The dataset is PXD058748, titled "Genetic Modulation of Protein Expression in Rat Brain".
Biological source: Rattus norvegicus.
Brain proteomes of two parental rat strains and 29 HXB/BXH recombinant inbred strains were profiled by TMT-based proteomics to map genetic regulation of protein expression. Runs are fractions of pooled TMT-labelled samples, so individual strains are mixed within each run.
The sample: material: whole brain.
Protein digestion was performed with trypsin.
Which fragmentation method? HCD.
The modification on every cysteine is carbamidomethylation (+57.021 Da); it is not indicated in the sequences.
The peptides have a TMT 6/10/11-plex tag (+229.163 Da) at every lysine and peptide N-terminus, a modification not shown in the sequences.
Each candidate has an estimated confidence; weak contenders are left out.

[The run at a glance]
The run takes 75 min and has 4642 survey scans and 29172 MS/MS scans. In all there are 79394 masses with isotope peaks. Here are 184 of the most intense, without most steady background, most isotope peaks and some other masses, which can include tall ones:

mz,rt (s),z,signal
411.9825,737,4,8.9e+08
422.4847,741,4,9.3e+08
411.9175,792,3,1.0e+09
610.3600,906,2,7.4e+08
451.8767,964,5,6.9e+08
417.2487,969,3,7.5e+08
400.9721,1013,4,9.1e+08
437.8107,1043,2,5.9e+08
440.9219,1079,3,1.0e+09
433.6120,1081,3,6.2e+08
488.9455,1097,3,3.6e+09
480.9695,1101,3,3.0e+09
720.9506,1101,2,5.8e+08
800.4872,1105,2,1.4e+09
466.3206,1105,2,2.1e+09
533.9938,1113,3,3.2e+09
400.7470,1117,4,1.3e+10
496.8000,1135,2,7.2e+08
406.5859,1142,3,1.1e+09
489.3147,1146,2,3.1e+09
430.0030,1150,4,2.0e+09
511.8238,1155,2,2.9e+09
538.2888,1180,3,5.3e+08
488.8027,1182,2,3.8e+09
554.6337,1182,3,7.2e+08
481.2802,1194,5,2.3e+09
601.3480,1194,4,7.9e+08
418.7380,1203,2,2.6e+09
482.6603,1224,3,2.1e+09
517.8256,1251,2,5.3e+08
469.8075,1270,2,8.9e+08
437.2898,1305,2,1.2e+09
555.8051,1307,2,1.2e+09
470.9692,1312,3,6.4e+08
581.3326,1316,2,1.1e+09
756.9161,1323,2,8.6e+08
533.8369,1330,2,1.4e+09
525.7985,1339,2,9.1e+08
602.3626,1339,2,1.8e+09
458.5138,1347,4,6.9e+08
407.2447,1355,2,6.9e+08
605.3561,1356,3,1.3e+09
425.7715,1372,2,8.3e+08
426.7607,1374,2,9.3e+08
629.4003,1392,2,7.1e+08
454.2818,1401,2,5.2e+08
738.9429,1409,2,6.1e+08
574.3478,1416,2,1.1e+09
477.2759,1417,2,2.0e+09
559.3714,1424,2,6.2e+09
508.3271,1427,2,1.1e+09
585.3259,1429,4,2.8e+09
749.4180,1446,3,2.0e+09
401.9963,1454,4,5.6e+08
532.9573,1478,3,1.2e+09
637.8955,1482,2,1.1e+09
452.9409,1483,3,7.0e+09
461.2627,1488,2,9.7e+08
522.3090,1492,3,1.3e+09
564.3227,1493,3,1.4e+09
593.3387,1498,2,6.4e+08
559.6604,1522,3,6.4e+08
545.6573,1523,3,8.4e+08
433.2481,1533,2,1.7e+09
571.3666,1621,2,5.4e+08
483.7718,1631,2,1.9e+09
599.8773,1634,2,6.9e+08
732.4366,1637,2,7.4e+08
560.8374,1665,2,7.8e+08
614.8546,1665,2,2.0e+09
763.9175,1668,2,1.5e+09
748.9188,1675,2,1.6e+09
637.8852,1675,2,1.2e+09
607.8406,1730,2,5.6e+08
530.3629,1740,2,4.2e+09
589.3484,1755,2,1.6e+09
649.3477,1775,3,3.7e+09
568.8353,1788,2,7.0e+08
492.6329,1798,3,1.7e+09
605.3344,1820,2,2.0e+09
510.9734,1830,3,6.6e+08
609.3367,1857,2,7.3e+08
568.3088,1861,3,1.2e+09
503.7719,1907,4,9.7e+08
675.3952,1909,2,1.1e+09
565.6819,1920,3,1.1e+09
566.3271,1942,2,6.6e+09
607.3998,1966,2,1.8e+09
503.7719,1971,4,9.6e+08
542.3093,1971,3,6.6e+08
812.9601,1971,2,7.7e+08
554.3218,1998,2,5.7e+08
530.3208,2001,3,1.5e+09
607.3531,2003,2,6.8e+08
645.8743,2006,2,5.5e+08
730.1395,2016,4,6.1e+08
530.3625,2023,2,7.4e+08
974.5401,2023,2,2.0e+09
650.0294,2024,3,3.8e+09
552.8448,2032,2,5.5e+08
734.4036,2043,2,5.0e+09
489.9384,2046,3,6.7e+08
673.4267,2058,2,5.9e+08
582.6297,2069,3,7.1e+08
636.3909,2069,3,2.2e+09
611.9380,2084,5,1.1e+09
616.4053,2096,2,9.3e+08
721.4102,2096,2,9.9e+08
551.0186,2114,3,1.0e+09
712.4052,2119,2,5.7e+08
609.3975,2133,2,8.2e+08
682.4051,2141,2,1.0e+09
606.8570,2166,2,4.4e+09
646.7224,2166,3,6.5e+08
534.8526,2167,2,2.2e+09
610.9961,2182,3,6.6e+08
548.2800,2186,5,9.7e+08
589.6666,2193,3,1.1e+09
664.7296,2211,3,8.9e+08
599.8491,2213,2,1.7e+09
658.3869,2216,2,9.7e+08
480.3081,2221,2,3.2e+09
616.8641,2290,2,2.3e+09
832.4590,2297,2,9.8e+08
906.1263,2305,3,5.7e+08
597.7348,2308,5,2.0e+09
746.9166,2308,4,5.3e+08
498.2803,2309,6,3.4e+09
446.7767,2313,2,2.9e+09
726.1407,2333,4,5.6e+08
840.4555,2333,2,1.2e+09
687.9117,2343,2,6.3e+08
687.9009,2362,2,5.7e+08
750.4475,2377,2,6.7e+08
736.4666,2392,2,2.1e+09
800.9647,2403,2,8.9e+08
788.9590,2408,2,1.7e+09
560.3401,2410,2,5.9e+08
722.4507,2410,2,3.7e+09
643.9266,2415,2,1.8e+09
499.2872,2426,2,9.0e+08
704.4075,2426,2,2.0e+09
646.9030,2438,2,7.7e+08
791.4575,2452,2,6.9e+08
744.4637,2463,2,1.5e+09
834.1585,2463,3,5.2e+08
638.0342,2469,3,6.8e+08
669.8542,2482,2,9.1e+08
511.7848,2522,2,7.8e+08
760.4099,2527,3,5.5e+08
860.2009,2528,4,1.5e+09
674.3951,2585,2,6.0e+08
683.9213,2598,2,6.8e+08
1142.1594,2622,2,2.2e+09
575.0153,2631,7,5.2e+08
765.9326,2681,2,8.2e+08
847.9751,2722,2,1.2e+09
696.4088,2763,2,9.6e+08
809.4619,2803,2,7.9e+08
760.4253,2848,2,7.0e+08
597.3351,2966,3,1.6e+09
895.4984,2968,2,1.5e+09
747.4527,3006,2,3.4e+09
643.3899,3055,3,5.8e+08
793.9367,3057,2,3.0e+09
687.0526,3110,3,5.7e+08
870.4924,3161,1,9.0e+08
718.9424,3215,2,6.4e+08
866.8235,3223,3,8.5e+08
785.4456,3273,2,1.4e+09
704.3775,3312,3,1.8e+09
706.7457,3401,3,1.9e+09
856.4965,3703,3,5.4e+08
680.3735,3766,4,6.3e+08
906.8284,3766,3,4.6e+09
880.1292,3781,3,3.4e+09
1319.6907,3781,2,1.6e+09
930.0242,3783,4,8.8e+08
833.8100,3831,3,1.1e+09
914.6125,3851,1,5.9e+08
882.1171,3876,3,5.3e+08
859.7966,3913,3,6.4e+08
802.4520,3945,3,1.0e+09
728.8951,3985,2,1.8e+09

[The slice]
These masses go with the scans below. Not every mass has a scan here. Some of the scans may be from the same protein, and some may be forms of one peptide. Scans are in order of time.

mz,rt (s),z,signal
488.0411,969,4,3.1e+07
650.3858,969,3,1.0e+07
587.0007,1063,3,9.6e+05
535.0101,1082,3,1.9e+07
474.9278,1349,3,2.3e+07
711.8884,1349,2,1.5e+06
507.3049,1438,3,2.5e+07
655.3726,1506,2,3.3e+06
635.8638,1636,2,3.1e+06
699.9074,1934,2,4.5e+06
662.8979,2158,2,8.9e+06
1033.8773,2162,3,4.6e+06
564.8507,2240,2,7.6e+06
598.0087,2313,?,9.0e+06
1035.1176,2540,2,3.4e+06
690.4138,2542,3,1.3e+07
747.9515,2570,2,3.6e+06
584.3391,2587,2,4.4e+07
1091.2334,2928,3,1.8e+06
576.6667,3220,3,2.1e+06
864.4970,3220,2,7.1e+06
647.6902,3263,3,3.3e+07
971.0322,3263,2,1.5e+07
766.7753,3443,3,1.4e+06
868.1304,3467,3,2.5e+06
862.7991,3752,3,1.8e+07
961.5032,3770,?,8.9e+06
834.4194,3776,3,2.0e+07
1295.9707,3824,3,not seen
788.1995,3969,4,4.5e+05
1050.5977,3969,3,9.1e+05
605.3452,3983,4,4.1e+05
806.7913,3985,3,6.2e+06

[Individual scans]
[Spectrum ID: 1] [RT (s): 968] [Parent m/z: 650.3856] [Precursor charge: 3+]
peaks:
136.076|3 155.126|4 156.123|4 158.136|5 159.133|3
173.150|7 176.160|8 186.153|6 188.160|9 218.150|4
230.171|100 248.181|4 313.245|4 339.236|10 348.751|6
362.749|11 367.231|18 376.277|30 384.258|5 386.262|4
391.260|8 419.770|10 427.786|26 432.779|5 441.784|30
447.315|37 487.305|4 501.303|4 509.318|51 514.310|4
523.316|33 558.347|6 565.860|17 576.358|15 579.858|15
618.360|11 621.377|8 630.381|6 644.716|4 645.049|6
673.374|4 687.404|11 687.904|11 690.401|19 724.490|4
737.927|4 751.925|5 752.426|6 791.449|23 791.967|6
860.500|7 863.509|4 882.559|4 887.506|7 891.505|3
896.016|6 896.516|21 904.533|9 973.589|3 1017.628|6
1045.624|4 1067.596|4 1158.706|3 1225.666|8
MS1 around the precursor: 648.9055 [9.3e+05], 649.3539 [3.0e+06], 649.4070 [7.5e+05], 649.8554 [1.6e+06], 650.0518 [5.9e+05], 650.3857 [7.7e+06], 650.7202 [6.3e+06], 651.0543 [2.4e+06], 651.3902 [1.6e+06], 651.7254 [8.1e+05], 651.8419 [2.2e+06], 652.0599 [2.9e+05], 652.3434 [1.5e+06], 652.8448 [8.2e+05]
Candidates, best first: {"HKGTYLTNEAK": "99%"}
Protein: Cell adhesion molecule 2 (Cadm2, Q1WIM2)
Marked peaks: 230.171 tag ion, 447.315 y(2), 523.316 b(5)++, 376.277 y(1), 441.784 b(4)++, 791.449 y(5), 690.401 y(4), 367.231 b(1), 579.858 b(6)++, 576.358 y(3), 687.904 b(8)++ 13C, 687.404 b(8)++, 362.749 b(2)++, 339.236 a(1), 904.533 y(6), 621.377 b(7)-H2O++, 1225.666 y(9), 391.260 b(3)++, 887.506 y(6)-NH3, 630.381 b(7)++, 791.967 y(10)++, 752.426 b(9)++ 13C, 558.347 y(3)-H2O, 645.049 precursor-NH3+++ 13C, 1017.628 a(5), 432.779 b(4)-H2O++, 751.925 b(9)++, 1067.596 y(7), 673.374 y(4)-NH3, 1045.624 b(5), 514.310 b(5)-H2O++, 724.490 b(2), 644.716 precursor-NH3+++, 882.559 b(4), 1158.706 b(6), 136.076 Imm-Y

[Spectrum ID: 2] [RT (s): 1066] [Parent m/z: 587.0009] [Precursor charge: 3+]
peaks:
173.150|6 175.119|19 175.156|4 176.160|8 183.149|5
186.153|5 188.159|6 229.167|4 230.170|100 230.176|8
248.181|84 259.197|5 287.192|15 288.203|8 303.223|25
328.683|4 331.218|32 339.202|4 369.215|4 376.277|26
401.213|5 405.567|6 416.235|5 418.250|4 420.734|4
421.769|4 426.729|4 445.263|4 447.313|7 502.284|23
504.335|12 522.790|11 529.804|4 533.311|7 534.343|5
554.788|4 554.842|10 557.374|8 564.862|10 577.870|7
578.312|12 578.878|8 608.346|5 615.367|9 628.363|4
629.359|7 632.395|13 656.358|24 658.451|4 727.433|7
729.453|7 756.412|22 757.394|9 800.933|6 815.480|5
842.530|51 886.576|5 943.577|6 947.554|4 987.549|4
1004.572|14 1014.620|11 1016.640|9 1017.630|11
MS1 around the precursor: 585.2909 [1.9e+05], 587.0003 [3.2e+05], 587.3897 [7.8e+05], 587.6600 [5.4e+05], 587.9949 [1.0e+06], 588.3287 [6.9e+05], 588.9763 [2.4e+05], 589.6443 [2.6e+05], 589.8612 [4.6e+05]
Candidates, best first: {"SQGMLALSISPNRR": "30%", "GLGSAEQGLALRMAR": "15%"}
The fragments do not clearly separate these candidates.
Protein: Cilia and flagella associated protein 57 (Cfap57, A0A8I6AFR3), if the peptide is right
Marked peaks (top candidate): 230.170 tag ion, 331.218 y(2), 502.284 b(3), 175.119 y(1), 554.842 y(10)-H2O++, 629.359 y(5), 445.263 b(2)

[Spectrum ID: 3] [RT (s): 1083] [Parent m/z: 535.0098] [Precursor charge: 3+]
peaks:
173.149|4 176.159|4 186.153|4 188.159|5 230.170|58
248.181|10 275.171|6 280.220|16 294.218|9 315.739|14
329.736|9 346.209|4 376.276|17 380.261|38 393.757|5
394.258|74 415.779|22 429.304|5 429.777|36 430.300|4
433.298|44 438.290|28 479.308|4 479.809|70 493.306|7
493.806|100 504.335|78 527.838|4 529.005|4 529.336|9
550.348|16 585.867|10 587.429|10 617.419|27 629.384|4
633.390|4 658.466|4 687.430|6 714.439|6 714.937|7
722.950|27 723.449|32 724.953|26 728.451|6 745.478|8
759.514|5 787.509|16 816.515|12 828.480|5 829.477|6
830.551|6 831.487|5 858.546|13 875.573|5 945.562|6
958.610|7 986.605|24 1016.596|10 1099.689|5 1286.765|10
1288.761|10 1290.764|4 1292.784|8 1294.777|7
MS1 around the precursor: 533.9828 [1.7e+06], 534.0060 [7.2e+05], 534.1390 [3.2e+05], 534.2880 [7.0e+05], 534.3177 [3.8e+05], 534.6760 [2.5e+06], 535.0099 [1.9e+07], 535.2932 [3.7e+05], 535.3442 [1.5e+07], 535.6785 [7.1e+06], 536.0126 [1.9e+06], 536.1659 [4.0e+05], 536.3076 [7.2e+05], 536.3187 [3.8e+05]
Candidates, best first: {"KAEAQIAGK": "99%"}
Protein: Aspartate aminotransferase, mitochondrial (Got2, P00507)
Marked peaks: 493.806 b(5)++, 504.335 y(3), 394.258 b(3)++, 230.170 tag ion, 433.298 y(2), 429.777 b(4)++, 617.419 y(4), 986.605 b(5), 376.276 y(1), 550.348 b(6)++, 787.509 b(3), 858.546 b(4), 816.515 y(6), 1016.596 y(8), 587.429 b(1), 585.867 b(7)++, 529.336 precursor-NH3+++, 329.736 b(2)++, 294.218 b(1)++, 745.478 y(5), 958.610 a(5), 830.551 a(4), 728.451 y(5)-NH3, 945.562 y(7), 759.514 a(3), 1099.689 b(6), 658.466 b(2), 529.005 precursor-H2O+++

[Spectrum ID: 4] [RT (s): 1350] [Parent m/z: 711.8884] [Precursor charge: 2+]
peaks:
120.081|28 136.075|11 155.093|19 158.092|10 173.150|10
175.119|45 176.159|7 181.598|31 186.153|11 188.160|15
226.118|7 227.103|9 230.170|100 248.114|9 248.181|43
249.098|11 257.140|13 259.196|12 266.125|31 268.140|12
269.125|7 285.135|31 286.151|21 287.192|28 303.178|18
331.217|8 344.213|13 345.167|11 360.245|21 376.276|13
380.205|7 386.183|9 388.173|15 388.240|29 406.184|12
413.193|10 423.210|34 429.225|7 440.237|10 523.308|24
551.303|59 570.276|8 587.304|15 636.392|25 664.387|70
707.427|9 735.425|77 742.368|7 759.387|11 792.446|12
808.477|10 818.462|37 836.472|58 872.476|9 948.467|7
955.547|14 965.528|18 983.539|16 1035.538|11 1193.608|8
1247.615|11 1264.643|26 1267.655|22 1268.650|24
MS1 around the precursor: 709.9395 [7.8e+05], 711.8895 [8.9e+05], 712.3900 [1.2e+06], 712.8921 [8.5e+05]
Candidates, best first: {"GTYLATFHQR": "99%"}
Protein: Eukaryotic translation initiation factor 3 subunit B (Eif3b, Q4G061)
Marked peaks: 230.170 tag ion, 735.425 b(5), 664.387 b(4), 551.303 b(3), 836.472 b(6), 175.119 y(1), 818.462 b(6)-H2O, 423.210 y(3)-NH3, 266.125 int HQ, 285.135 int FH, 388.240 b(2), 287.192 b(1), 120.081 Imm-F, 636.392 a(4), 523.308 a(3), 360.245 a(2), 286.151 y(2)-NH3, 965.528 b(7)-H2O, 303.178 y(2), 983.539 b(7), 587.304 y(4), 955.547 a(7), 257.140 int FH-CO, 259.196 a(1), 1035.538 y(8), 136.075 Imm-Y, 759.387 y(6), 808.477 a(6), 440.237 y(3), 158.092 y(1)-NH3, 413.193 int FHQ, 386.183 int TFH, 707.427 a(5), 872.476 y(7), 570.276 y(4)-NH3, 742.368 y(6)-NH3

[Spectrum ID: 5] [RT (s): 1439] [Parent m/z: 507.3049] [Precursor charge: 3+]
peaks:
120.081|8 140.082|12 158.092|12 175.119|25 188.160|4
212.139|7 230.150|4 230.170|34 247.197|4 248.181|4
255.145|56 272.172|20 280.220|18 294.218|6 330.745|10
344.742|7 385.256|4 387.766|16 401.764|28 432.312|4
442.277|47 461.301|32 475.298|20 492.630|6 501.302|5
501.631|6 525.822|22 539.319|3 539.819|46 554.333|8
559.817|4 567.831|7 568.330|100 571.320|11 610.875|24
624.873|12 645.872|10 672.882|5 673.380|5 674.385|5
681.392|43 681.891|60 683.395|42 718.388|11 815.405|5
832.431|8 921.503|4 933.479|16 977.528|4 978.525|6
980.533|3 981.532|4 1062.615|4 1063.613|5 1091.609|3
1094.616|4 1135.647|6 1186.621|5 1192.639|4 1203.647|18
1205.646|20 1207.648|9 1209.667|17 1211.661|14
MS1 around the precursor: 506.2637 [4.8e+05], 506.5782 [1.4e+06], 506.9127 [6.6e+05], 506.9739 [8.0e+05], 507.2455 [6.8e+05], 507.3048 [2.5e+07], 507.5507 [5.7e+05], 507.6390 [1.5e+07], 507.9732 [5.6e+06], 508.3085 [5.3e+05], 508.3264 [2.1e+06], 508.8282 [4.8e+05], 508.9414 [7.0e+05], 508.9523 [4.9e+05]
Candidates, best first: {"KTNFEGLPR": "99%"}
Protein: Fibronectin type III and SPRY domain containing 1-like (Fsd1l, A0A0G2JZ60)
Marked peaks: 568.330 b(6)++, 255.145 y(2)-NH3, 442.277 y(4), 539.819 b(5)++, 230.170 tag ion, 401.764 b(3)++, 175.119 y(1), 272.172 y(2), 475.298 b(4)++, 933.479 y(8), 158.092 y(1)-NH3, 624.873 b(7)++, 571.320 y(5), 718.388 y(6), 120.081 Imm-F, 832.431 y(7), 344.742 b(2)++, 1135.647 b(6), 294.218 b(1)++, 501.631 precursor-NH3+++, 815.405 y(7)-NH3, 501.302 precursor-H2O+++, 559.817 b(6)-NH3++, 385.256 y(3)

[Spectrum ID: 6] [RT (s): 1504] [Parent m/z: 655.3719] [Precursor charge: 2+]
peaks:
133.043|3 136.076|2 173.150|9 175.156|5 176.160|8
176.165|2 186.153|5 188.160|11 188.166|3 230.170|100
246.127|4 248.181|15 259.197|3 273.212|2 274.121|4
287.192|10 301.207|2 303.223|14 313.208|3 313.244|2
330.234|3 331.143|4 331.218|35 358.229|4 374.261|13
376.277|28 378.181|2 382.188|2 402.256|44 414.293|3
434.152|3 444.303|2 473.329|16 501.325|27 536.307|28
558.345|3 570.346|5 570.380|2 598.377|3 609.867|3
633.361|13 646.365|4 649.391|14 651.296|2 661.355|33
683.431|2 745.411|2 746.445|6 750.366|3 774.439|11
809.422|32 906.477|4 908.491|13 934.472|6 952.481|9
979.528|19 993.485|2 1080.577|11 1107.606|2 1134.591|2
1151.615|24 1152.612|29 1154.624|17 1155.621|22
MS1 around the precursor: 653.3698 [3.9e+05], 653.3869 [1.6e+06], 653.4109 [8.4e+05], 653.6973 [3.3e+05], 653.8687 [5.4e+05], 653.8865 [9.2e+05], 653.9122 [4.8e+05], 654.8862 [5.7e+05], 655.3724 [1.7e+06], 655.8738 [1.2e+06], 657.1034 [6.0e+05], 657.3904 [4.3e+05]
Candidates, best first: {"TAVCLCK": "99%"}
Protein: FAT atypical cadherin 1 (Fat1, A0A8I6AQL3)
Marked peaks: 230.170 tag ion, 402.256 b(2), 331.218 b(1), 661.355 b(4), 809.422 y(4), 536.307 y(2), 376.277 y(1), 501.325 b(3), 979.528 y(6), 473.329 a(3), 303.223 a(1), 649.391 y(3), 633.361 a(4), 374.261 a(2), 908.491 y(5), 774.439 b(5), 934.472 b(6), 746.445 a(5), 906.477 a(6), 646.365 precursor-H2O++, 246.127 int CL-CO, 274.121 int CL, 331.143 int AVC, 434.152 int CLC, 133.043 Imm-C(cam)

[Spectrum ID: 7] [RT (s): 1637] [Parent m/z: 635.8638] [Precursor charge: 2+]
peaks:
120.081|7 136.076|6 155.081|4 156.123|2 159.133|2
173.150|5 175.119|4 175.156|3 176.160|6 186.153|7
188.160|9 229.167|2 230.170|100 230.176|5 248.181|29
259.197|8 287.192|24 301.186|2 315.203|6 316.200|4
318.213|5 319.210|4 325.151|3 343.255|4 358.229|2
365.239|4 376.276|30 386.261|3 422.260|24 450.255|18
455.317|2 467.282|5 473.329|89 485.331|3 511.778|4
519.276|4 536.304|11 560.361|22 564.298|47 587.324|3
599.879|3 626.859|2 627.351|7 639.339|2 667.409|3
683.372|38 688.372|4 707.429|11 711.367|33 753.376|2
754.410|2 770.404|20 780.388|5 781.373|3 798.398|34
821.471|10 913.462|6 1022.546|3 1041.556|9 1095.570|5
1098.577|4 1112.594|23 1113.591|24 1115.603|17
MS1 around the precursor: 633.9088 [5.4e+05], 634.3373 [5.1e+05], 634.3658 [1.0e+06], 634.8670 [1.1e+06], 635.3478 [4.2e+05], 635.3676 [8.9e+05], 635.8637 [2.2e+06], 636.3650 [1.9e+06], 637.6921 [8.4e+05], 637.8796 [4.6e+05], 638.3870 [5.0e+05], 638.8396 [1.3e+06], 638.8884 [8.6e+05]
Candidates, best first: {"GYNFSPK": "99%"}
Protein: Glutathione hydrolase 1 proenzyme (Ggt1, P07314)
Marked peaks: 230.170 tag ion, 473.329 y(2), 564.298 b(3), 683.372 a(4), 798.398 b(5), 711.367 b(4), 376.276 y(1), 422.260 a(2), 287.192 b(1), 560.361 y(3), 770.404 a(5), 450.255 b(2), 536.304 a(3), 707.429 y(4), 821.471 y(5), 259.197 a(1), 627.351 precursor-NH3++, 120.081 Imm-F, 136.076 Imm-Y, 780.388 b(5)-H2O, 781.373 b(5)-NH3, 626.859 precursor-H2O++, 455.317 y(2)-H2O

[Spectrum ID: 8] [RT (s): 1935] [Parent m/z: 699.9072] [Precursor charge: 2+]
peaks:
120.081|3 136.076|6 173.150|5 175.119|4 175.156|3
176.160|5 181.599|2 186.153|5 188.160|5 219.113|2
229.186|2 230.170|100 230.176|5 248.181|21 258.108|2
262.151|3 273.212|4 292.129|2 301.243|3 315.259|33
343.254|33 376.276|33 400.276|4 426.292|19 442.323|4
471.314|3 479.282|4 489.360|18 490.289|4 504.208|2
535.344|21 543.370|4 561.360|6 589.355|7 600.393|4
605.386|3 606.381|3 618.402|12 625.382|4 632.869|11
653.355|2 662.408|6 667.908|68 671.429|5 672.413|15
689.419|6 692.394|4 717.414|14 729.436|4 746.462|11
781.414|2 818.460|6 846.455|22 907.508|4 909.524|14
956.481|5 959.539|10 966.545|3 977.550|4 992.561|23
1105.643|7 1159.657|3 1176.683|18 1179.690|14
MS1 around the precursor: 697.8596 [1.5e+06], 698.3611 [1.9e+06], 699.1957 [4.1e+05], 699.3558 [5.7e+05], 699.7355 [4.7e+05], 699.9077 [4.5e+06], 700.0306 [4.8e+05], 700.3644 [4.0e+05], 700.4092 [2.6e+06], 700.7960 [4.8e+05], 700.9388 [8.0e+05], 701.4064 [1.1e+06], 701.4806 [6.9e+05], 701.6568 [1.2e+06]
Candidates, best first: {"LM(+15.99)YQELK": "99%"}
Protein: 5'-3' exonuclease PLD3 (Pld3, Q5FVH2)
Marked peaks: 230.170 tag ion, 667.908 precursor-CH4SO++, 315.259 a(1), 343.254 b(1), 376.276 y(1), 992.561 y(6)-CH4SO, 846.455 b(5)-CH4SO, 426.292 b(2)-CH4SO, 489.360 y(2), 909.524 y(5), 717.414 b(4)-CH4SO, 618.402 y(3), 746.462 y(4), 959.539 b(6)-CH4SO, 589.355 b(3)-CH4SO, 136.076 Imm-Y, 729.436 y(4)-NH3, 490.289 b(2), 600.393 y(3)-H2O, 781.414 b(4), 653.355 b(3)

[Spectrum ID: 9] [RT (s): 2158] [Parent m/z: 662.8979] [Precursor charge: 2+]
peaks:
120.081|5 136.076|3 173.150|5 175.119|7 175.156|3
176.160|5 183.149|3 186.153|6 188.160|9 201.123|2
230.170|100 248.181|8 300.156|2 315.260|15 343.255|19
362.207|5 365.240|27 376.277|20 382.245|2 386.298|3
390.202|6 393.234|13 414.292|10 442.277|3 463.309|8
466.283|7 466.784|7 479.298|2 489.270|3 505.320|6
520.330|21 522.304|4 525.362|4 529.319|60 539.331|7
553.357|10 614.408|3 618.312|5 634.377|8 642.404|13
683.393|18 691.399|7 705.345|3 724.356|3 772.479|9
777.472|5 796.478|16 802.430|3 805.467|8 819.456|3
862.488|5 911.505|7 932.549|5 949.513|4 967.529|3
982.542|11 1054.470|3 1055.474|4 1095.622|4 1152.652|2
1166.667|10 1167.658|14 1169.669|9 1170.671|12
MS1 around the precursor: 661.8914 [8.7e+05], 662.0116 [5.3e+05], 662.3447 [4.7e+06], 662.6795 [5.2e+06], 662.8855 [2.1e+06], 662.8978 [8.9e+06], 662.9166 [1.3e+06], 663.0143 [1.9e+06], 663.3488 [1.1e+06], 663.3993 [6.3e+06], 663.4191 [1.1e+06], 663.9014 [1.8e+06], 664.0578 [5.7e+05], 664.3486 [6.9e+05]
Candidates, best first: {"LADLYGSK": "99%"}
Protein: Cadherin 11 (Cdh11, F1MAH6)
Marked peaks: 230.170 tag ion, 529.319 b(3), 520.330 y(3), 376.277 y(1), 343.255 b(1), 683.393 y(4), 796.478 y(5), 315.260 a(1), 642.404 b(4), 982.542 y(7), 414.292 b(2), 463.309 y(2), 805.467 b(5), 911.505 y(6), 862.488 b(6), 777.472 a(5), 949.513 b(7), 386.298 a(2), 136.076 Imm-Y, 614.408 a(4), 300.156 int ADL

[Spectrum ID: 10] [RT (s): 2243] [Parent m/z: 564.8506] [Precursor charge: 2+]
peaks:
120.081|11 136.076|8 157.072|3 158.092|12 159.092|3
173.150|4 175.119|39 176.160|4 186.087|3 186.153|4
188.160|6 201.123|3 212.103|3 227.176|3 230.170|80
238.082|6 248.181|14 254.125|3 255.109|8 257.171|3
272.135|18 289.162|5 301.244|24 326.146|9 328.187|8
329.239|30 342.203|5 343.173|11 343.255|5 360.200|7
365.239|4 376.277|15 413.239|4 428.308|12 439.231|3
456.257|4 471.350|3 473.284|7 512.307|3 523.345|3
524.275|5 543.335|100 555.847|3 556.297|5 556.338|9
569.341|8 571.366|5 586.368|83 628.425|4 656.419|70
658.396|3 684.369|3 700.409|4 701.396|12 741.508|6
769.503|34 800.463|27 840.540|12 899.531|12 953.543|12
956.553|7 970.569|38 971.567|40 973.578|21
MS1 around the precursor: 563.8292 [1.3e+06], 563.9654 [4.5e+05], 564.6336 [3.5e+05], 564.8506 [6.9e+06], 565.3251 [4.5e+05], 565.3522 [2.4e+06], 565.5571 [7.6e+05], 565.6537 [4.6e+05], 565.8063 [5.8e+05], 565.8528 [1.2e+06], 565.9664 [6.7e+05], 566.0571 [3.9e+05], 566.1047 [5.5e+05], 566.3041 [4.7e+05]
Candidates, best first: {"VVDLLANR": "99%"}
Protein: Rho GTPase-activating protein 21 (Arhgap21, A0A8I6GDA1)
Marked peaks: 543.335 b(3), 586.368 y(5), 230.170 tag ion, 656.419 b(4), 175.119 y(1), 769.503 b(5), 329.239 b(1), 800.463 y(7), 301.244 a(1), 272.135 y(2)-NH3, 428.308 b(2), 701.396 y(6), 840.540 b(6), 158.092 y(1)-NH3, 343.173 y(3)-NH3, 556.338 precursor-NH3++, 328.187 int VDL, 569.341 y(5)-NH3, 360.200 y(3), 473.284 y(4), 741.508 a(5), 289.162 y(2), 342.203 int DLL, 628.425 a(4), 413.239 int DLLA, 456.257 y(4)-NH3, 227.176 int LL, 684.369 y(6)-NH3, 555.847 precursor-H2O++, 186.087 int AN

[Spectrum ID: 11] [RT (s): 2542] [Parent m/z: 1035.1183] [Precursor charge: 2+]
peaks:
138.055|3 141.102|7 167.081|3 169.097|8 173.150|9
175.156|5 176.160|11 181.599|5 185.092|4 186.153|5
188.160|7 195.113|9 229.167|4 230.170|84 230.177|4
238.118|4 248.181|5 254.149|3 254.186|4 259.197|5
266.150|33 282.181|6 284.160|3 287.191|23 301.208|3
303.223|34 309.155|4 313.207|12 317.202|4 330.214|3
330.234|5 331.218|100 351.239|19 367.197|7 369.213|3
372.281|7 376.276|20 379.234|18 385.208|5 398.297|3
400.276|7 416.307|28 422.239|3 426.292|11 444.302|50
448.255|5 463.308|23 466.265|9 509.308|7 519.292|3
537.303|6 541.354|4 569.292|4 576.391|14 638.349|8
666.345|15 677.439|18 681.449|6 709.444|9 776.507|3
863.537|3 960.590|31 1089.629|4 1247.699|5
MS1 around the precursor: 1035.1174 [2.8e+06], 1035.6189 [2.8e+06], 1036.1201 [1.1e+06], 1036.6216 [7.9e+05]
Candidates, best first: {"TLPPAISAEPSVTLSK": "99%"}
Protein: Protein LYRIC (Mtdh, Q9Z1W6)
Marked peaks: 331.218 b(1), 230.170 tag ion, 444.302 b(2), 303.223 a(1), 266.150 int PPA, 960.590 y(7), 416.307 a(2), 463.308 y(2), 376.276 y(1), 677.439 y(4), 379.234 int LPPA, 576.391 y(3), 426.292 b(2)-H2O, 709.444 b(5), 195.113 int PP, 466.265 int PPAIS, 169.097 int PA, 141.102 int PA-CO, 681.449 a(5), 537.303 int PPAISA, 282.181 int PAI, 385.208 int PSVT, 1247.699 y(10), 541.354 b(3), 569.292 int PAISAE, 185.092 int PS, 1089.629 y(8), 284.160 int PSV, 167.081 int PS-H2O, 776.507 y(5), 863.537 y(6), 369.213 int PAIS

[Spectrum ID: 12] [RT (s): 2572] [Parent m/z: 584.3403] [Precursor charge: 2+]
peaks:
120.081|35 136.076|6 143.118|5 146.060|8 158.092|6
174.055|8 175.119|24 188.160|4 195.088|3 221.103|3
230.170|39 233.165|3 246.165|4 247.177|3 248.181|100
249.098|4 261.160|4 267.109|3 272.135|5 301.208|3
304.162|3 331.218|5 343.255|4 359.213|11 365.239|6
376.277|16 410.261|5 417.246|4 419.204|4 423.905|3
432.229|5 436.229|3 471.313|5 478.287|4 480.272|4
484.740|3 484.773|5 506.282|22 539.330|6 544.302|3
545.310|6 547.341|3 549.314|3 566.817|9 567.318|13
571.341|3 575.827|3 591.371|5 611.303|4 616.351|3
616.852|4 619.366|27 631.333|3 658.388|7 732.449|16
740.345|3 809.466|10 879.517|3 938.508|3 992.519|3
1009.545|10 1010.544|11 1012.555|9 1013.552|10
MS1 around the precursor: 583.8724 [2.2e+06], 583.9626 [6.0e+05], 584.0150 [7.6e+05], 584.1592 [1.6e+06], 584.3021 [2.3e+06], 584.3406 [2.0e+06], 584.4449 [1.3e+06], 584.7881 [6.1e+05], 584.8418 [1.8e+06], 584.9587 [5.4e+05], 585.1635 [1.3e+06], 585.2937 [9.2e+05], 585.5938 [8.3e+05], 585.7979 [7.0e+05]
Candidates, best first: {"EFIIFNR": "99%"}
Protein: Serine/threonine kinase 32B (Stk32b, A0ABK0LHX1)
Marked peaks: 230.170 tag ion, 120.081 Imm-F, 619.366 b(3), 175.119 y(1), 506.282 b(2), 732.449 b(4), 359.213 b(1), 809.466 y(6), 158.092 y(1)-NH3, 591.371 a(3), 272.135 y(2)-NH3, 331.218 a(1), 419.204 y(3)-NH3, 478.287 a(2), 436.229 y(3), 549.314 y(4), 879.517 b(5), 575.827 precursor-NH3++

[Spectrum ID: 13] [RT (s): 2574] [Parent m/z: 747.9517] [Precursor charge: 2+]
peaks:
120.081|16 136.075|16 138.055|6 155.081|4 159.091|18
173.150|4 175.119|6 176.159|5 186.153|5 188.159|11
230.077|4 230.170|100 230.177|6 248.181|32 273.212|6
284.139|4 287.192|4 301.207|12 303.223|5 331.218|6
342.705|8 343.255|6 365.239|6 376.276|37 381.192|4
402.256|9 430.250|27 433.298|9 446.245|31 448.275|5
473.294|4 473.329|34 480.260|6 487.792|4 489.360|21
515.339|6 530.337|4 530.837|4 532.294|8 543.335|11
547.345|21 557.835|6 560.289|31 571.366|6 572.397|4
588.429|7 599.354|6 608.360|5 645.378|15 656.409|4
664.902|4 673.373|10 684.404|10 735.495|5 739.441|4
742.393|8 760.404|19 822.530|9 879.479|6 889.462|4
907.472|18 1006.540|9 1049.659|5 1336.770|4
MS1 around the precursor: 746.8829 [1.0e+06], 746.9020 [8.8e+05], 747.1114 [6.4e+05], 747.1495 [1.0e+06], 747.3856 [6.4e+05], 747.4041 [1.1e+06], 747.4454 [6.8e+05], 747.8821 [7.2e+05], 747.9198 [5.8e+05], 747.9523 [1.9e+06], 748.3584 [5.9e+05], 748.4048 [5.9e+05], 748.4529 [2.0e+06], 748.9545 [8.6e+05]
Candidates, best first: {"TDNISFVLK": "99%"}
Protein: Tyrosine-protein kinase (Jak1, A6JRN2)
Marked peaks: 230.170 tag ion, 376.276 y(1), 560.289 b(3), 446.245 b(2), 489.360 y(2), 760.404 b(5), 907.472 b(6), 120.081 Imm-F, 645.378 a(4), 673.373 b(4), 1006.540 b(7), 822.530 y(5), 532.294 a(3), 742.393 b(5)-H2O, 588.429 y(3), 879.479 a(6), 331.218 b(1), 735.495 y(4), 303.223 a(1), 1049.659 y(7), 739.441 precursor-NH3++, 889.462 b(6)-H2O

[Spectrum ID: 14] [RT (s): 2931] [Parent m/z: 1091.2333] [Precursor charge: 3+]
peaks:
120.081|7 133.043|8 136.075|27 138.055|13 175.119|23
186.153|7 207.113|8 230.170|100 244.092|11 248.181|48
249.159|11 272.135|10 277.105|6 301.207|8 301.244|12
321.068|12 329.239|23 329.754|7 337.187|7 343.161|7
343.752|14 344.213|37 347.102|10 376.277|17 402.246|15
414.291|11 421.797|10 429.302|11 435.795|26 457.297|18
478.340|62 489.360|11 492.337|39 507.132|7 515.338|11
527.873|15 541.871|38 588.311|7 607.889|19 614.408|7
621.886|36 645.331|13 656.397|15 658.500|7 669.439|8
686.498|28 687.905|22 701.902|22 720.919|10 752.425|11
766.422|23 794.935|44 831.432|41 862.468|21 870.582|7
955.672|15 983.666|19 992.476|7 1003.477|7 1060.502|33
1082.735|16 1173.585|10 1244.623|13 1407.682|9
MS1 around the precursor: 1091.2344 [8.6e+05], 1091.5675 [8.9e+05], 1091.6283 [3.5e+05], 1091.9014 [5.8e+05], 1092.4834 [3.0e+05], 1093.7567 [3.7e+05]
Candidates, best first: {"VKPSLVCCEGYIYAIGGDSVGGELNR": "99%"}
Protein: Kelch repeat and BTB (POZ) domain containing 2 (Predicted), isoform CRA_a (Kbtbd2, A6K117)
Marked peaks: 230.170 tag ion, 794.935 b(10)++, 831.432 y(8), 492.337 b(5)++, 541.871 b(6)++, 621.886 b(7)++, 1060.502 y(11), 686.498 b(2), 136.075 Imm-Y, 435.795 b(4)++, 329.239 b(1), 175.119 y(1), 766.422 b(9)++, 701.902 b(8)++, 983.666 b(5), 1082.735 b(6), 402.246 y(3), 955.672 a(5), 343.752 b(2)++, 645.331 y(6), 1244.623 y(13), 301.244 a(1), 321.068 int CC, 244.092 int GGE, 272.135 y(2)-NH3, 347.102 int CEG, 1173.585 y(12), 1407.682 y(14), 133.043 Imm-C(cam), 870.582 b(4), 507.132 int CCEG, 1003.477 y(10), 658.500 a(2), 343.161 int IGGD, 588.311 y(5)

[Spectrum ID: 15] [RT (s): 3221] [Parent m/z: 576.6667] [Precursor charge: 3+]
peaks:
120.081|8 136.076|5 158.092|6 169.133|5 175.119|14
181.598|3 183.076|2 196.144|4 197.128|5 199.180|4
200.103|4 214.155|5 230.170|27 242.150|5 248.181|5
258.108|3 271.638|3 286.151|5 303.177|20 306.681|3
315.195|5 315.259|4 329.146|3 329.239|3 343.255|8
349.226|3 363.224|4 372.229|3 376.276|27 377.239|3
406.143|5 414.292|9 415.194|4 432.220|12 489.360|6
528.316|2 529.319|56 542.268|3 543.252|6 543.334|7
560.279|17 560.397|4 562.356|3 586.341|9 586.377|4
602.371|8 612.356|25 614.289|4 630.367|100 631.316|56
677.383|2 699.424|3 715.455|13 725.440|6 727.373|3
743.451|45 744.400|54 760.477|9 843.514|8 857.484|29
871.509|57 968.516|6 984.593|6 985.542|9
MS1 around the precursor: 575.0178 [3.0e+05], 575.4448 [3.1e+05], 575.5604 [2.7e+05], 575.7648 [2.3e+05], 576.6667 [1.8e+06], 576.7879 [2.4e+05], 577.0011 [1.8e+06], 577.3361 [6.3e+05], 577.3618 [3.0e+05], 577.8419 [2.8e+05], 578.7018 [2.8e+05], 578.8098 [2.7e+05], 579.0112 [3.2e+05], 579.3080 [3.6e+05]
Candidates, best first: {"LADTLQILAQEGAR": "99%"}
Protein: Glutathione hydrolase 1 proenzyme (Ggt1, P07314)
Marked peaks: 630.367 b(4), 871.509 b(6), 529.319 b(3), 631.316 y(6), 744.400 y(7), 743.451 b(5), 857.484 y(8), 230.170 tag ion, 612.356 b(4)-H2O, 303.177 y(3), 560.279 y(5), 175.119 y(1), 715.455 a(5), 432.220 y(4), 414.292 b(2), 985.542 y(9), 602.371 a(4), 843.514 a(6), 343.255 b(1), 543.252 y(5)-NH3, 158.092 y(1)-NH3, 968.516 y(9)-NH3, 984.593 b(7), 725.440 b(5)-H2O, 242.150 int LQ, 214.155 int LQ-CO, 286.151 y(3)-NH3, 415.194 y(4)-NH3, 200.103 int AQ, 315.259 a(1), 614.289 y(6)-NH3, 329.146 int AQE, 727.373 y(7)-NH3, 271.638 y(5)-H2O++, 258.108 int QE, 542.268 y(5)-H2O

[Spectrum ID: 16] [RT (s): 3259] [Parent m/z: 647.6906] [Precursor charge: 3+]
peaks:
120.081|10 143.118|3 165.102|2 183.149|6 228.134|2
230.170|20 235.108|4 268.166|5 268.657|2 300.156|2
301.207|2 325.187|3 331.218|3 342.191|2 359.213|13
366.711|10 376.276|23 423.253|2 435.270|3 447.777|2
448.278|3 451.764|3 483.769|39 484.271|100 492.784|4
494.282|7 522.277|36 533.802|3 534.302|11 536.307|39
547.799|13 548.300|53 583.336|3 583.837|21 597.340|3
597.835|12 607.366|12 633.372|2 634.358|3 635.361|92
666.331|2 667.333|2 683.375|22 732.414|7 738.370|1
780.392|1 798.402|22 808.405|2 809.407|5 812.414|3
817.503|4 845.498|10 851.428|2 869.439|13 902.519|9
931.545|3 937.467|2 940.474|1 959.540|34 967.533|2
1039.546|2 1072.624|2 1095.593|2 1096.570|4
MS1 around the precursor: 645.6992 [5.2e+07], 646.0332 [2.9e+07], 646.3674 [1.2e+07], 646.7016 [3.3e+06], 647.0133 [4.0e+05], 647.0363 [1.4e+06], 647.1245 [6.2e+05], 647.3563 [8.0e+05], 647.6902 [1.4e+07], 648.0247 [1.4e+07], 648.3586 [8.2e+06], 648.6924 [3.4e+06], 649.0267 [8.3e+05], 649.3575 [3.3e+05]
Candidates, best first: {"EYLPIGGLADFCK": "99%"}
Protein: Aspartate aminotransferase, mitochondrial (Got2, P00507)
Marked peaks: 635.361 b(3), 536.307 y(2), 522.277 b(2), 959.540 b(7), 376.276 y(1), 683.375 y(3), 798.402 y(4), 230.170 tag ion, 359.213 b(1), 869.439 y(5), 607.366 a(3), 120.081 Imm-F, 845.498 b(5), 902.519 b(6), 494.282 a(2), 732.414 b(4), 268.166 int PIG, 817.503 a(5), 1096.570 y(8), 325.187 int PIGG, 931.545 a(7), 331.218 a(1), 268.657 y(2)++, 342.191 y(3)++, 228.134 int IGG, 1039.546 y(7), 300.156 int LAD, 851.428 y(5)-H2O, 1072.624 b(8), 780.392 y(4)-H2O

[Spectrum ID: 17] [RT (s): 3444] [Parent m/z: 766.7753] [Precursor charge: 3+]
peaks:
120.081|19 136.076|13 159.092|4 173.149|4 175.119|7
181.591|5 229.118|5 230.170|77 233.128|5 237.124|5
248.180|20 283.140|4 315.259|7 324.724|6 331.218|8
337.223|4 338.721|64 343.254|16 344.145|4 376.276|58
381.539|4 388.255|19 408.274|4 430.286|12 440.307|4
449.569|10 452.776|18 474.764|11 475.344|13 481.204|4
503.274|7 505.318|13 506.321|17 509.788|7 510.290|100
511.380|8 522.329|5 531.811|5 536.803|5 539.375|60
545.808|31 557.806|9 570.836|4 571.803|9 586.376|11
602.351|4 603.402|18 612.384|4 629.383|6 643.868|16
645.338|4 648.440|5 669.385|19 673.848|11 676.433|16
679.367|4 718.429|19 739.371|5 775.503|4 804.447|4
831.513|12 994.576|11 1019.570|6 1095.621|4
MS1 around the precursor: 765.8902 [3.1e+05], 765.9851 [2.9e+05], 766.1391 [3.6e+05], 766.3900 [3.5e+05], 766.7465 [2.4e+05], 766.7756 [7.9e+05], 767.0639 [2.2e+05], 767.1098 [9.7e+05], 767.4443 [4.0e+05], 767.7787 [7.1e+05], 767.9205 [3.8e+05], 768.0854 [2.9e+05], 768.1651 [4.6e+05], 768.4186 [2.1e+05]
Candidates, best first: {"LPVHVEDALTYLDQVK": "99%"}
Protein: SIN3 transcription regulator family member B (Sin3b, A0ABK0LBX2)
Marked peaks: 510.290 b(7)++, 230.170 tag ion, 338.721 b(4)++, 539.375 b(3), 376.276 y(1), 545.808 b(8)++, 388.255 b(5)++, 718.429 y(4), 452.776 b(6)++, 603.402 y(3), 643.868 b(10)-H2O++, 676.433 b(4), 343.254 b(1), 136.076 Imm-Y, 475.344 y(2), 831.513 y(5), 586.376 y(3)-NH3, 994.576 y(6), 511.380 a(3), 315.259 a(1), 1019.570 b(7), 648.440 a(4), 536.803 b(8)-H2O++, 229.118 int VE, 1095.621 y(7), 440.307 b(2), 775.503 b(5), 602.351 b(9)++, 344.145 int VED, 481.204 int HVED

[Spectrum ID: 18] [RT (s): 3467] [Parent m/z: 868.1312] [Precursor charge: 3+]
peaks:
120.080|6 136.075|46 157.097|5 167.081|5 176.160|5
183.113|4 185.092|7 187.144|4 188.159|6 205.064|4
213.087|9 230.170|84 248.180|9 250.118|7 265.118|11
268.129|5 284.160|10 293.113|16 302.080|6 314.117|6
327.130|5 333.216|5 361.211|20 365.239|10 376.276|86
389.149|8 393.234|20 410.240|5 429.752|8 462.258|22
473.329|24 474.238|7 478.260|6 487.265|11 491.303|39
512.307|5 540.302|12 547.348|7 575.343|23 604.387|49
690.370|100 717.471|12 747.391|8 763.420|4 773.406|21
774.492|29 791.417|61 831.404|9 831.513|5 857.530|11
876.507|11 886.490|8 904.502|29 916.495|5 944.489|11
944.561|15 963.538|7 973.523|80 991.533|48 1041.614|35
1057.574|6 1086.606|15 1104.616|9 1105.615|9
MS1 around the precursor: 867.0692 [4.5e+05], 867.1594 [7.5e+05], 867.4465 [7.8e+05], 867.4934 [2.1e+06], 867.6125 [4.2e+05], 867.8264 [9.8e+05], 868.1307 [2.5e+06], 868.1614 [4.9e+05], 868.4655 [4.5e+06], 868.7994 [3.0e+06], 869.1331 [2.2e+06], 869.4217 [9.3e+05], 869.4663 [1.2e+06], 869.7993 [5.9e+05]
Candidates, best first: {"MTLDTLSIYETPSM(+15.99)GLLDK": "99%"}
Protein: Eukaryotic translation initiation factor 3 subunit B (Eif3b, Q4G061)
Marked peaks: 690.370 b(4), 376.276 y(1), 230.170 tag ion, 973.523 b(7)-H2O, 791.417 b(5), 604.387 y(3), 991.533 b(7), 136.075 Imm-Y, 491.303 y(2), 1041.614 y(8)-CH4SO, 904.502 b(6), 774.492 y(5), 575.343 b(3), 462.258 b(2), 773.406 b(5)-H2O, 361.211 b(1), 293.113 int YE, 944.561 y(7)-CH4SO, 1086.606 b(8)-H2O, 717.471 y(4), 857.530 y(6)-CH4SO, 876.507 a(6), 265.118 int YE-CO, 1105.615 y(8), 1104.616 b(8), 886.490 b(6)-H2O, 389.149 int PSM(+15.99)G, 547.348 a(3), 963.538 a(7), 185.092 int PS, 333.216 a(1), 157.097 int PS-CO, 167.081 int PS-H2O, 763.420 a(5), 205.064 int M(+15.99)G

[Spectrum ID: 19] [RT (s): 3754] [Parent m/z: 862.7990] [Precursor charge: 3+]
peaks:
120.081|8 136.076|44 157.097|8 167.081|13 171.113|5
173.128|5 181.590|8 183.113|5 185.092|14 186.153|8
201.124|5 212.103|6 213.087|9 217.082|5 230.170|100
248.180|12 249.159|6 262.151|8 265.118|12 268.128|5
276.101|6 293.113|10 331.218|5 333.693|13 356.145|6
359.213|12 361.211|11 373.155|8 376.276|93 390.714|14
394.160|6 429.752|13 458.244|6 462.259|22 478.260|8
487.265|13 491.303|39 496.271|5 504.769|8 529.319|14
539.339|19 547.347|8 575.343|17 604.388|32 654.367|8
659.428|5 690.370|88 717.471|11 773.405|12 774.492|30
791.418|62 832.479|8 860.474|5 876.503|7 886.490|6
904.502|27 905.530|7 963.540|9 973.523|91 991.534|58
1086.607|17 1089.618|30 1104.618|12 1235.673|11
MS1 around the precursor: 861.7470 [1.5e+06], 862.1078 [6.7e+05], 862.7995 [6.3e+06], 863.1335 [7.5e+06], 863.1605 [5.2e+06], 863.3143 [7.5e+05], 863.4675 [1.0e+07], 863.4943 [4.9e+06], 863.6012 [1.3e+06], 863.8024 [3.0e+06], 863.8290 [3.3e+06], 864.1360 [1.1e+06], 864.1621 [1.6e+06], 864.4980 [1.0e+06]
Compared with scan 18, this peptide measures about 16.00 Da lighter. Shared peaks include that scan's b(6), b(7), b(8), y(1), y(2), y(3), y(4) and y(5). Shifted by that mass: scan 18's y(8) to 1089.618.
Candidates, best first: {"MTLDTLSIYETPSMGLLDK": "99%"}
Protein: Eukaryotic translation initiation factor 3 subunit B (Eif3b, Q4G061)
Marked peaks: 230.170 tag ion, 376.276 y(1), 973.523 b(7)-H2O, 690.370 b(4), 791.418 b(5), 991.534 b(7), 136.076 Imm-Y, 491.303 y(2), 604.388 y(3), 1089.618 y(8), 774.492 y(5), 904.502 b(6), 462.259 b(2), 1086.607 b(8)-H2O, 575.343 b(3), 185.092 int PS, 167.081 int PS-H2O, 773.405 b(5)-H2O, 1104.618 b(8), 265.118 int YE-CO, 361.211 b(1), 717.471 y(4), 293.113 int YE, 963.540 a(7), 547.347 a(3), 157.097 int PS-CO, 373.155 int PSMG, 876.503 a(6), 905.530 y(6), 886.490 b(6)-H2O, 276.101 int SMG, 394.160 int YET, 183.113 int LS-H2O, 201.124 int LS, 217.082 int DT, 171.113 int GL, 173.128 int LS-CO

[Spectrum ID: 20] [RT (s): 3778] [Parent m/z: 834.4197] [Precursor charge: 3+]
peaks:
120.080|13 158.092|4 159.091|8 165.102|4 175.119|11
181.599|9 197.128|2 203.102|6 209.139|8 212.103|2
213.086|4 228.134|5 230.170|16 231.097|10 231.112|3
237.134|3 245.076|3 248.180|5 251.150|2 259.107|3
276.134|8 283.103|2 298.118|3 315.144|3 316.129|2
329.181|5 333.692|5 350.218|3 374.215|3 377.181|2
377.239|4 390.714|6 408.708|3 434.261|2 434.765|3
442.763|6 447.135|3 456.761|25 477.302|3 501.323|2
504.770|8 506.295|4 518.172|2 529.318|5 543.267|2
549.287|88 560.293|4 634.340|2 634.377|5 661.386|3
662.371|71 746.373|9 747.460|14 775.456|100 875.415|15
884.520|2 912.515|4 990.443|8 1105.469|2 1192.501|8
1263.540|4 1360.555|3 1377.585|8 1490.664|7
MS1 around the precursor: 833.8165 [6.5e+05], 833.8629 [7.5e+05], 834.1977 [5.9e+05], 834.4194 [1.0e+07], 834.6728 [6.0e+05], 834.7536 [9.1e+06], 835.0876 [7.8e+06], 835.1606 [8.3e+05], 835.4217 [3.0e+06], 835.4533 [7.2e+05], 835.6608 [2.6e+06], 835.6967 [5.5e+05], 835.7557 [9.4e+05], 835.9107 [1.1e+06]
Candidates, best first: {"FGDILHVINASDDEWWQAR": "99%"}
Protein: Disks large homolog 1 (Dlg1, Q62696)
Marked peaks: 775.456 b(5), 549.287 b(3), 662.371 b(4), 456.761 b(6)++, 230.170 tag ion, 875.415 y(6), 747.460 a(5), 120.080 Imm-F, 175.119 y(1), 746.373 y(5), 159.091 Imm-W, 209.139 int HV-CO, 1192.501 y(9), 1377.585 y(11), 990.443 y(7), 1490.664 y(12), 228.134 int IN, 634.377 a(4), 158.092 y(1)-NH3, 560.293 y(4), 912.515 b(6), 506.295 b(7)++, 377.239 b(1), 1263.540 y(10), 315.144 int WQ, 447.135 int SDDE, 245.076 int DE, 237.134 int HV, 1360.555 y(11)-NH3, 350.218 int LHV, 298.118 int EW-H2O, 374.215 y(3), 1105.469 y(8), 251.150 int LH, 543.267 y(4)-NH3, 884.520 a(6), 434.261 b(2), 316.129 int EW

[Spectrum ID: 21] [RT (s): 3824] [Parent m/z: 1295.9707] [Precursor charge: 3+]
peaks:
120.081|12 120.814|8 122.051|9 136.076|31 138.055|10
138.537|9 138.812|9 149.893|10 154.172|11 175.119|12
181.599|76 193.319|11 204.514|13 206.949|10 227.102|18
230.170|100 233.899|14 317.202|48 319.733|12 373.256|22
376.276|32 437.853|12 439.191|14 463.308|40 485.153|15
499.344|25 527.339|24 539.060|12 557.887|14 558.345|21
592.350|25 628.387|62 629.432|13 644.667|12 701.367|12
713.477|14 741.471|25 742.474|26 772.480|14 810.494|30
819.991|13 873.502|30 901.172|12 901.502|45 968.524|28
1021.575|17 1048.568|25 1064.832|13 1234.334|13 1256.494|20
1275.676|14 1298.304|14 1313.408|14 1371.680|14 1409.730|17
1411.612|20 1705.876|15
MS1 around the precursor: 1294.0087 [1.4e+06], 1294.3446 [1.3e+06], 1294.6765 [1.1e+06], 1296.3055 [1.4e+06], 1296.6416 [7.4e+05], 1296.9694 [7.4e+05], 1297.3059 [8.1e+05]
Candidates, best first: {"SPLTICFPEYPGSNTYEDAAAYIQTQFESK": "90%"}
Protein: Guanine nucleotide-binding protein G(o) subunit alpha (Gnao1, P59215)
Marked peaks: 230.170 tag ion, 628.387 b(4), 317.202 b(1), 901.502 b(6), 463.308 y(2), 376.276 y(1), 136.076 Imm-Y, 873.502 a(6), 968.524 y(6), 741.471 b(5), 1048.568 b(7), 592.350 y(3), 499.344 a(3), 527.339 b(3), 713.477 a(5), 120.081 Imm-F

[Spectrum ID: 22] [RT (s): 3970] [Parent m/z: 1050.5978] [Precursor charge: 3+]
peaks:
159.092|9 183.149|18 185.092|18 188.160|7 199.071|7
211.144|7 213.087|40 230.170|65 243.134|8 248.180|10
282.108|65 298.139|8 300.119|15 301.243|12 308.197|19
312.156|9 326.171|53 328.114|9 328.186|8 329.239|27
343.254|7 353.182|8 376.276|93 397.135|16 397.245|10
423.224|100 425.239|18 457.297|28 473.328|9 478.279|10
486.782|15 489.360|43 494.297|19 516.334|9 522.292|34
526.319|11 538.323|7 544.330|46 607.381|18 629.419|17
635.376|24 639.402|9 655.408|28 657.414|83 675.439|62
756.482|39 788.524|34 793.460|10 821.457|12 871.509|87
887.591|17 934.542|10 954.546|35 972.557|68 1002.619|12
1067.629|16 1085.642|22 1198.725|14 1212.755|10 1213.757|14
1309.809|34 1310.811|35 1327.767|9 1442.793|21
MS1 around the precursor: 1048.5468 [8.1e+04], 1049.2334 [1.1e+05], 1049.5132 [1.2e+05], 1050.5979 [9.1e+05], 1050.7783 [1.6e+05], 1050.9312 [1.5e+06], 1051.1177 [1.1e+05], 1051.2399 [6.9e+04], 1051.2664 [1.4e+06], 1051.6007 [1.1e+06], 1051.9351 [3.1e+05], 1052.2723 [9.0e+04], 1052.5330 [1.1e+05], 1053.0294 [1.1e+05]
Candidates, best first: {"VQSLVDTILEDPDSVPPIDVLWIK": "99%"}
Protein: Sulfiredoxin-1 (Srxn1, Q7TP44)
Marked peaks: 423.224 int PPID, 376.276 y(1), 871.509 b(6), 657.414 b(4), 972.557 b(7), 282.108 int PDS-H2O, 230.170 tag ion, 675.439 y(3), 326.171 int PID, 544.330 b(3), 489.360 y(2), 213.087 int DP, 756.482 b(5), 1310.811 y(9) 13C, 954.546 b(7)-H2O, 1309.809 y(9), 522.292 int PPIDV, 788.524 y(4), 457.297 b(2), 655.408 y(9)++, 329.239 b(1), 635.376 int PPIDVL, 1085.642 b(8), 1442.793 b(11), 308.197 int PPI, 185.092 int DP-CO, 425.239 int PIDV, 183.149 int PI-CO, 629.419 a(4), 887.591 y(5), 1067.629 b(8)-H2O, 300.119 int PDS, 1213.757 y(8) 13C, 1198.725 b(9), 301.243 a(1), 1002.619 y(6), 526.319 b(3)-H2O, 1212.755 y(8), 1327.767 b(10), 516.334 a(3), 328.114 int DPD, 639.402 b(4)-H2O, 159.092 Imm-W, 243.134 int LE, 328.186 int LVD, 538.323 int PIDVL, 211.144 int PI

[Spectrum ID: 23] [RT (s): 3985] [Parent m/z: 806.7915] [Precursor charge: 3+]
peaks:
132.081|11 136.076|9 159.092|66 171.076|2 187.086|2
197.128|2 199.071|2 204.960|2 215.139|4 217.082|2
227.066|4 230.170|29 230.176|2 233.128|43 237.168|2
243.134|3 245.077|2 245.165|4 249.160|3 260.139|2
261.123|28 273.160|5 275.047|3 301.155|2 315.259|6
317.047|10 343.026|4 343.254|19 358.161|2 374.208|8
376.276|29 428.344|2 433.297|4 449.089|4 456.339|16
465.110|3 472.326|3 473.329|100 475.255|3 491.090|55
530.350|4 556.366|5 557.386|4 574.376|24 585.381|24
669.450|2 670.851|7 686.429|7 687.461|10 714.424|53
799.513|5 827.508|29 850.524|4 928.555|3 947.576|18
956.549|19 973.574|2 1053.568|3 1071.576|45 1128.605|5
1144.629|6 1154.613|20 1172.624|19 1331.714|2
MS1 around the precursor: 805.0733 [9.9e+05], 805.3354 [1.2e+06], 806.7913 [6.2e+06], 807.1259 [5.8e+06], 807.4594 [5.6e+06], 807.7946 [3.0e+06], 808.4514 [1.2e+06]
Candidates, best first: {"LLEELEDTWLPYLTPK": "99%"}
Protein: Alpha-ketoglutarate-dependent dioxygenase FTO (Fto, Q2A121)
Marked peaks: 473.329 y(2), 159.092 Imm-W, 714.424 b(4), 1071.576 b(7), 233.128 int PY-CO, 376.276 y(1), 827.508 b(5), 230.170 tag ion, 261.123 int PY, 585.381 b(3), 574.376 y(3), 1154.613 b(8)-H2O, 343.254 b(1), 1172.624 b(8), 956.549 b(6), 947.576 y(6), 456.339 b(2), 687.461 y(4), 136.076 Imm-Y, 374.208 int LPY, 686.429 a(4), 315.259 a(1), 1144.629 a(8), 799.513 a(5), 556.366 y(3)-H2O, 215.139 int LT, 227.066 int ED-H2O, 557.386 a(3), 850.524 y(5), 928.555 a(6), 243.134 int LE, 475.255 int PYLT, 1053.568 b(7)-H2O, 669.450 y(4)-H2O, 358.161 int LED, 245.077 int ED, 199.071 int DT-H2O, 197.128 int LT-H2O, 217.082 int DT, 428.344 a(2), 237.168 y(2)++

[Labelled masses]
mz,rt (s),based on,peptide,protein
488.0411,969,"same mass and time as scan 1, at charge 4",HKGTYLTNEAK,Cadm2
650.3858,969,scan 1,HKGTYLTNEAK,Cadm2
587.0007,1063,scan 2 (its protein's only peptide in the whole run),SQGMLALSISPNRR (only a guess),"Cfap57, if the peptide is right (rests on one peptide)"
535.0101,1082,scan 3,KAEAQIAGK,Got2
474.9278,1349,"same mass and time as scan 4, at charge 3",GTYLATFHQR,Eif3b
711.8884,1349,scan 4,GTYLATFHQR,Eif3b
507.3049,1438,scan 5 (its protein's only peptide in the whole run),KTNFEGLPR,Fsd1l (rests on one peptide)
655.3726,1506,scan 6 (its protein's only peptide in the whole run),TAVCLCK,Fat1 (rests on one peptide)
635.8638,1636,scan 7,GYNFSPK,Ggt1
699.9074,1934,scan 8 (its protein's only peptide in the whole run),LM(+15.99)YQELK,Pld3 (rests on one peptide)
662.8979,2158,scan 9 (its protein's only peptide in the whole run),LADLYGSK,Cdh11 (rests on one peptide)
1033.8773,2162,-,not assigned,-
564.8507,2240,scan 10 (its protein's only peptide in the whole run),VVDLLANR,Arhgap21 (rests on one peptide)
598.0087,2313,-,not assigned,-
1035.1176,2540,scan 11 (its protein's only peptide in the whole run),TLPPAISAEPSVTLSK,Mtdh (rests on one peptide)
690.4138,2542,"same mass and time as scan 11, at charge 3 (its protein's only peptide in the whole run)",TLPPAISAEPSVTLSK,Mtdh (rests on one peptide)
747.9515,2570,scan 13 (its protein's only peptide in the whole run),TDNISFVLK,Jak1 (rests on one peptide)
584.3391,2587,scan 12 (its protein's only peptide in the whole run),EFIIFNR,Stk32b (rests on one peptide)
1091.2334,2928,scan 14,VKPSLVCCEGYIYAIGGDSVGGELNR,Kbtbd2
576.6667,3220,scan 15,LADTLQILAQEGAR,Ggt1
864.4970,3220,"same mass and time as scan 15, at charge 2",LADTLQILAQEGAR,Ggt1
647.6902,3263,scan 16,EYLPIGGLADFCK,Got2
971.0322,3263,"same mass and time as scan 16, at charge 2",EYLPIGGLADFCK,Got2
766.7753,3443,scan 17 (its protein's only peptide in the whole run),LPVHVEDALTYLDQVK,Sin3b (rests on one peptide)
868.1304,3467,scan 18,MTLDTLSIYETPSM(+15.99)GLLDK,Eif3b
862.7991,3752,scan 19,MTLDTLSIYETPSMGLLDK,Eif3b
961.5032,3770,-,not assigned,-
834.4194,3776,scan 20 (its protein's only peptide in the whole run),FGDILHVINASDDEWWQAR,Dlg1 (rests on one peptide)
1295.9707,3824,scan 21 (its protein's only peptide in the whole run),SPLTICFPEYPGSNTYEDAAAYIQTQFESK,Gnao1 (rests on one peptide)
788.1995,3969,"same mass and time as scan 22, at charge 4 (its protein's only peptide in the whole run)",VQSLVDTILEDPDSVPPIDVLWIK,Srxn1 (rests on one peptide)
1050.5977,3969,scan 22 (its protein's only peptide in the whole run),VQSLVDTILEDPDSVPPIDVLWIK,Srxn1 (rests on one peptide)
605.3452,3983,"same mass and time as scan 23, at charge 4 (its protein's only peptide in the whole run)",LLEELEDTWLPYLTPK,Fto (rests on one peptide)
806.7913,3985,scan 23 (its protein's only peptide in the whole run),LLEELEDTWLPYLTPK,Fto (rests on one peptide)

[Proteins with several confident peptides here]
- Scans 3 and 16: 2 peptides of Aspartate aminotransferase, mitochondrial (Got2, P00507). These scans cover residues 82-90 and 95-107 of its 430 residues.
- Scans 4, 18 and 19: 2 peptides of Eukaryotic translation initiation factor 3 subunit B (Eif3b, Q4G061). These scans cover residues 329-338 and 424-442 of its 797 residues.
- Scans 7 and 15: 2 peptides of Glutathione hydrolase 1 proenzyme (Ggt1, P07314). These scans cover residues 212-225 and 294-300 of its 568 residues.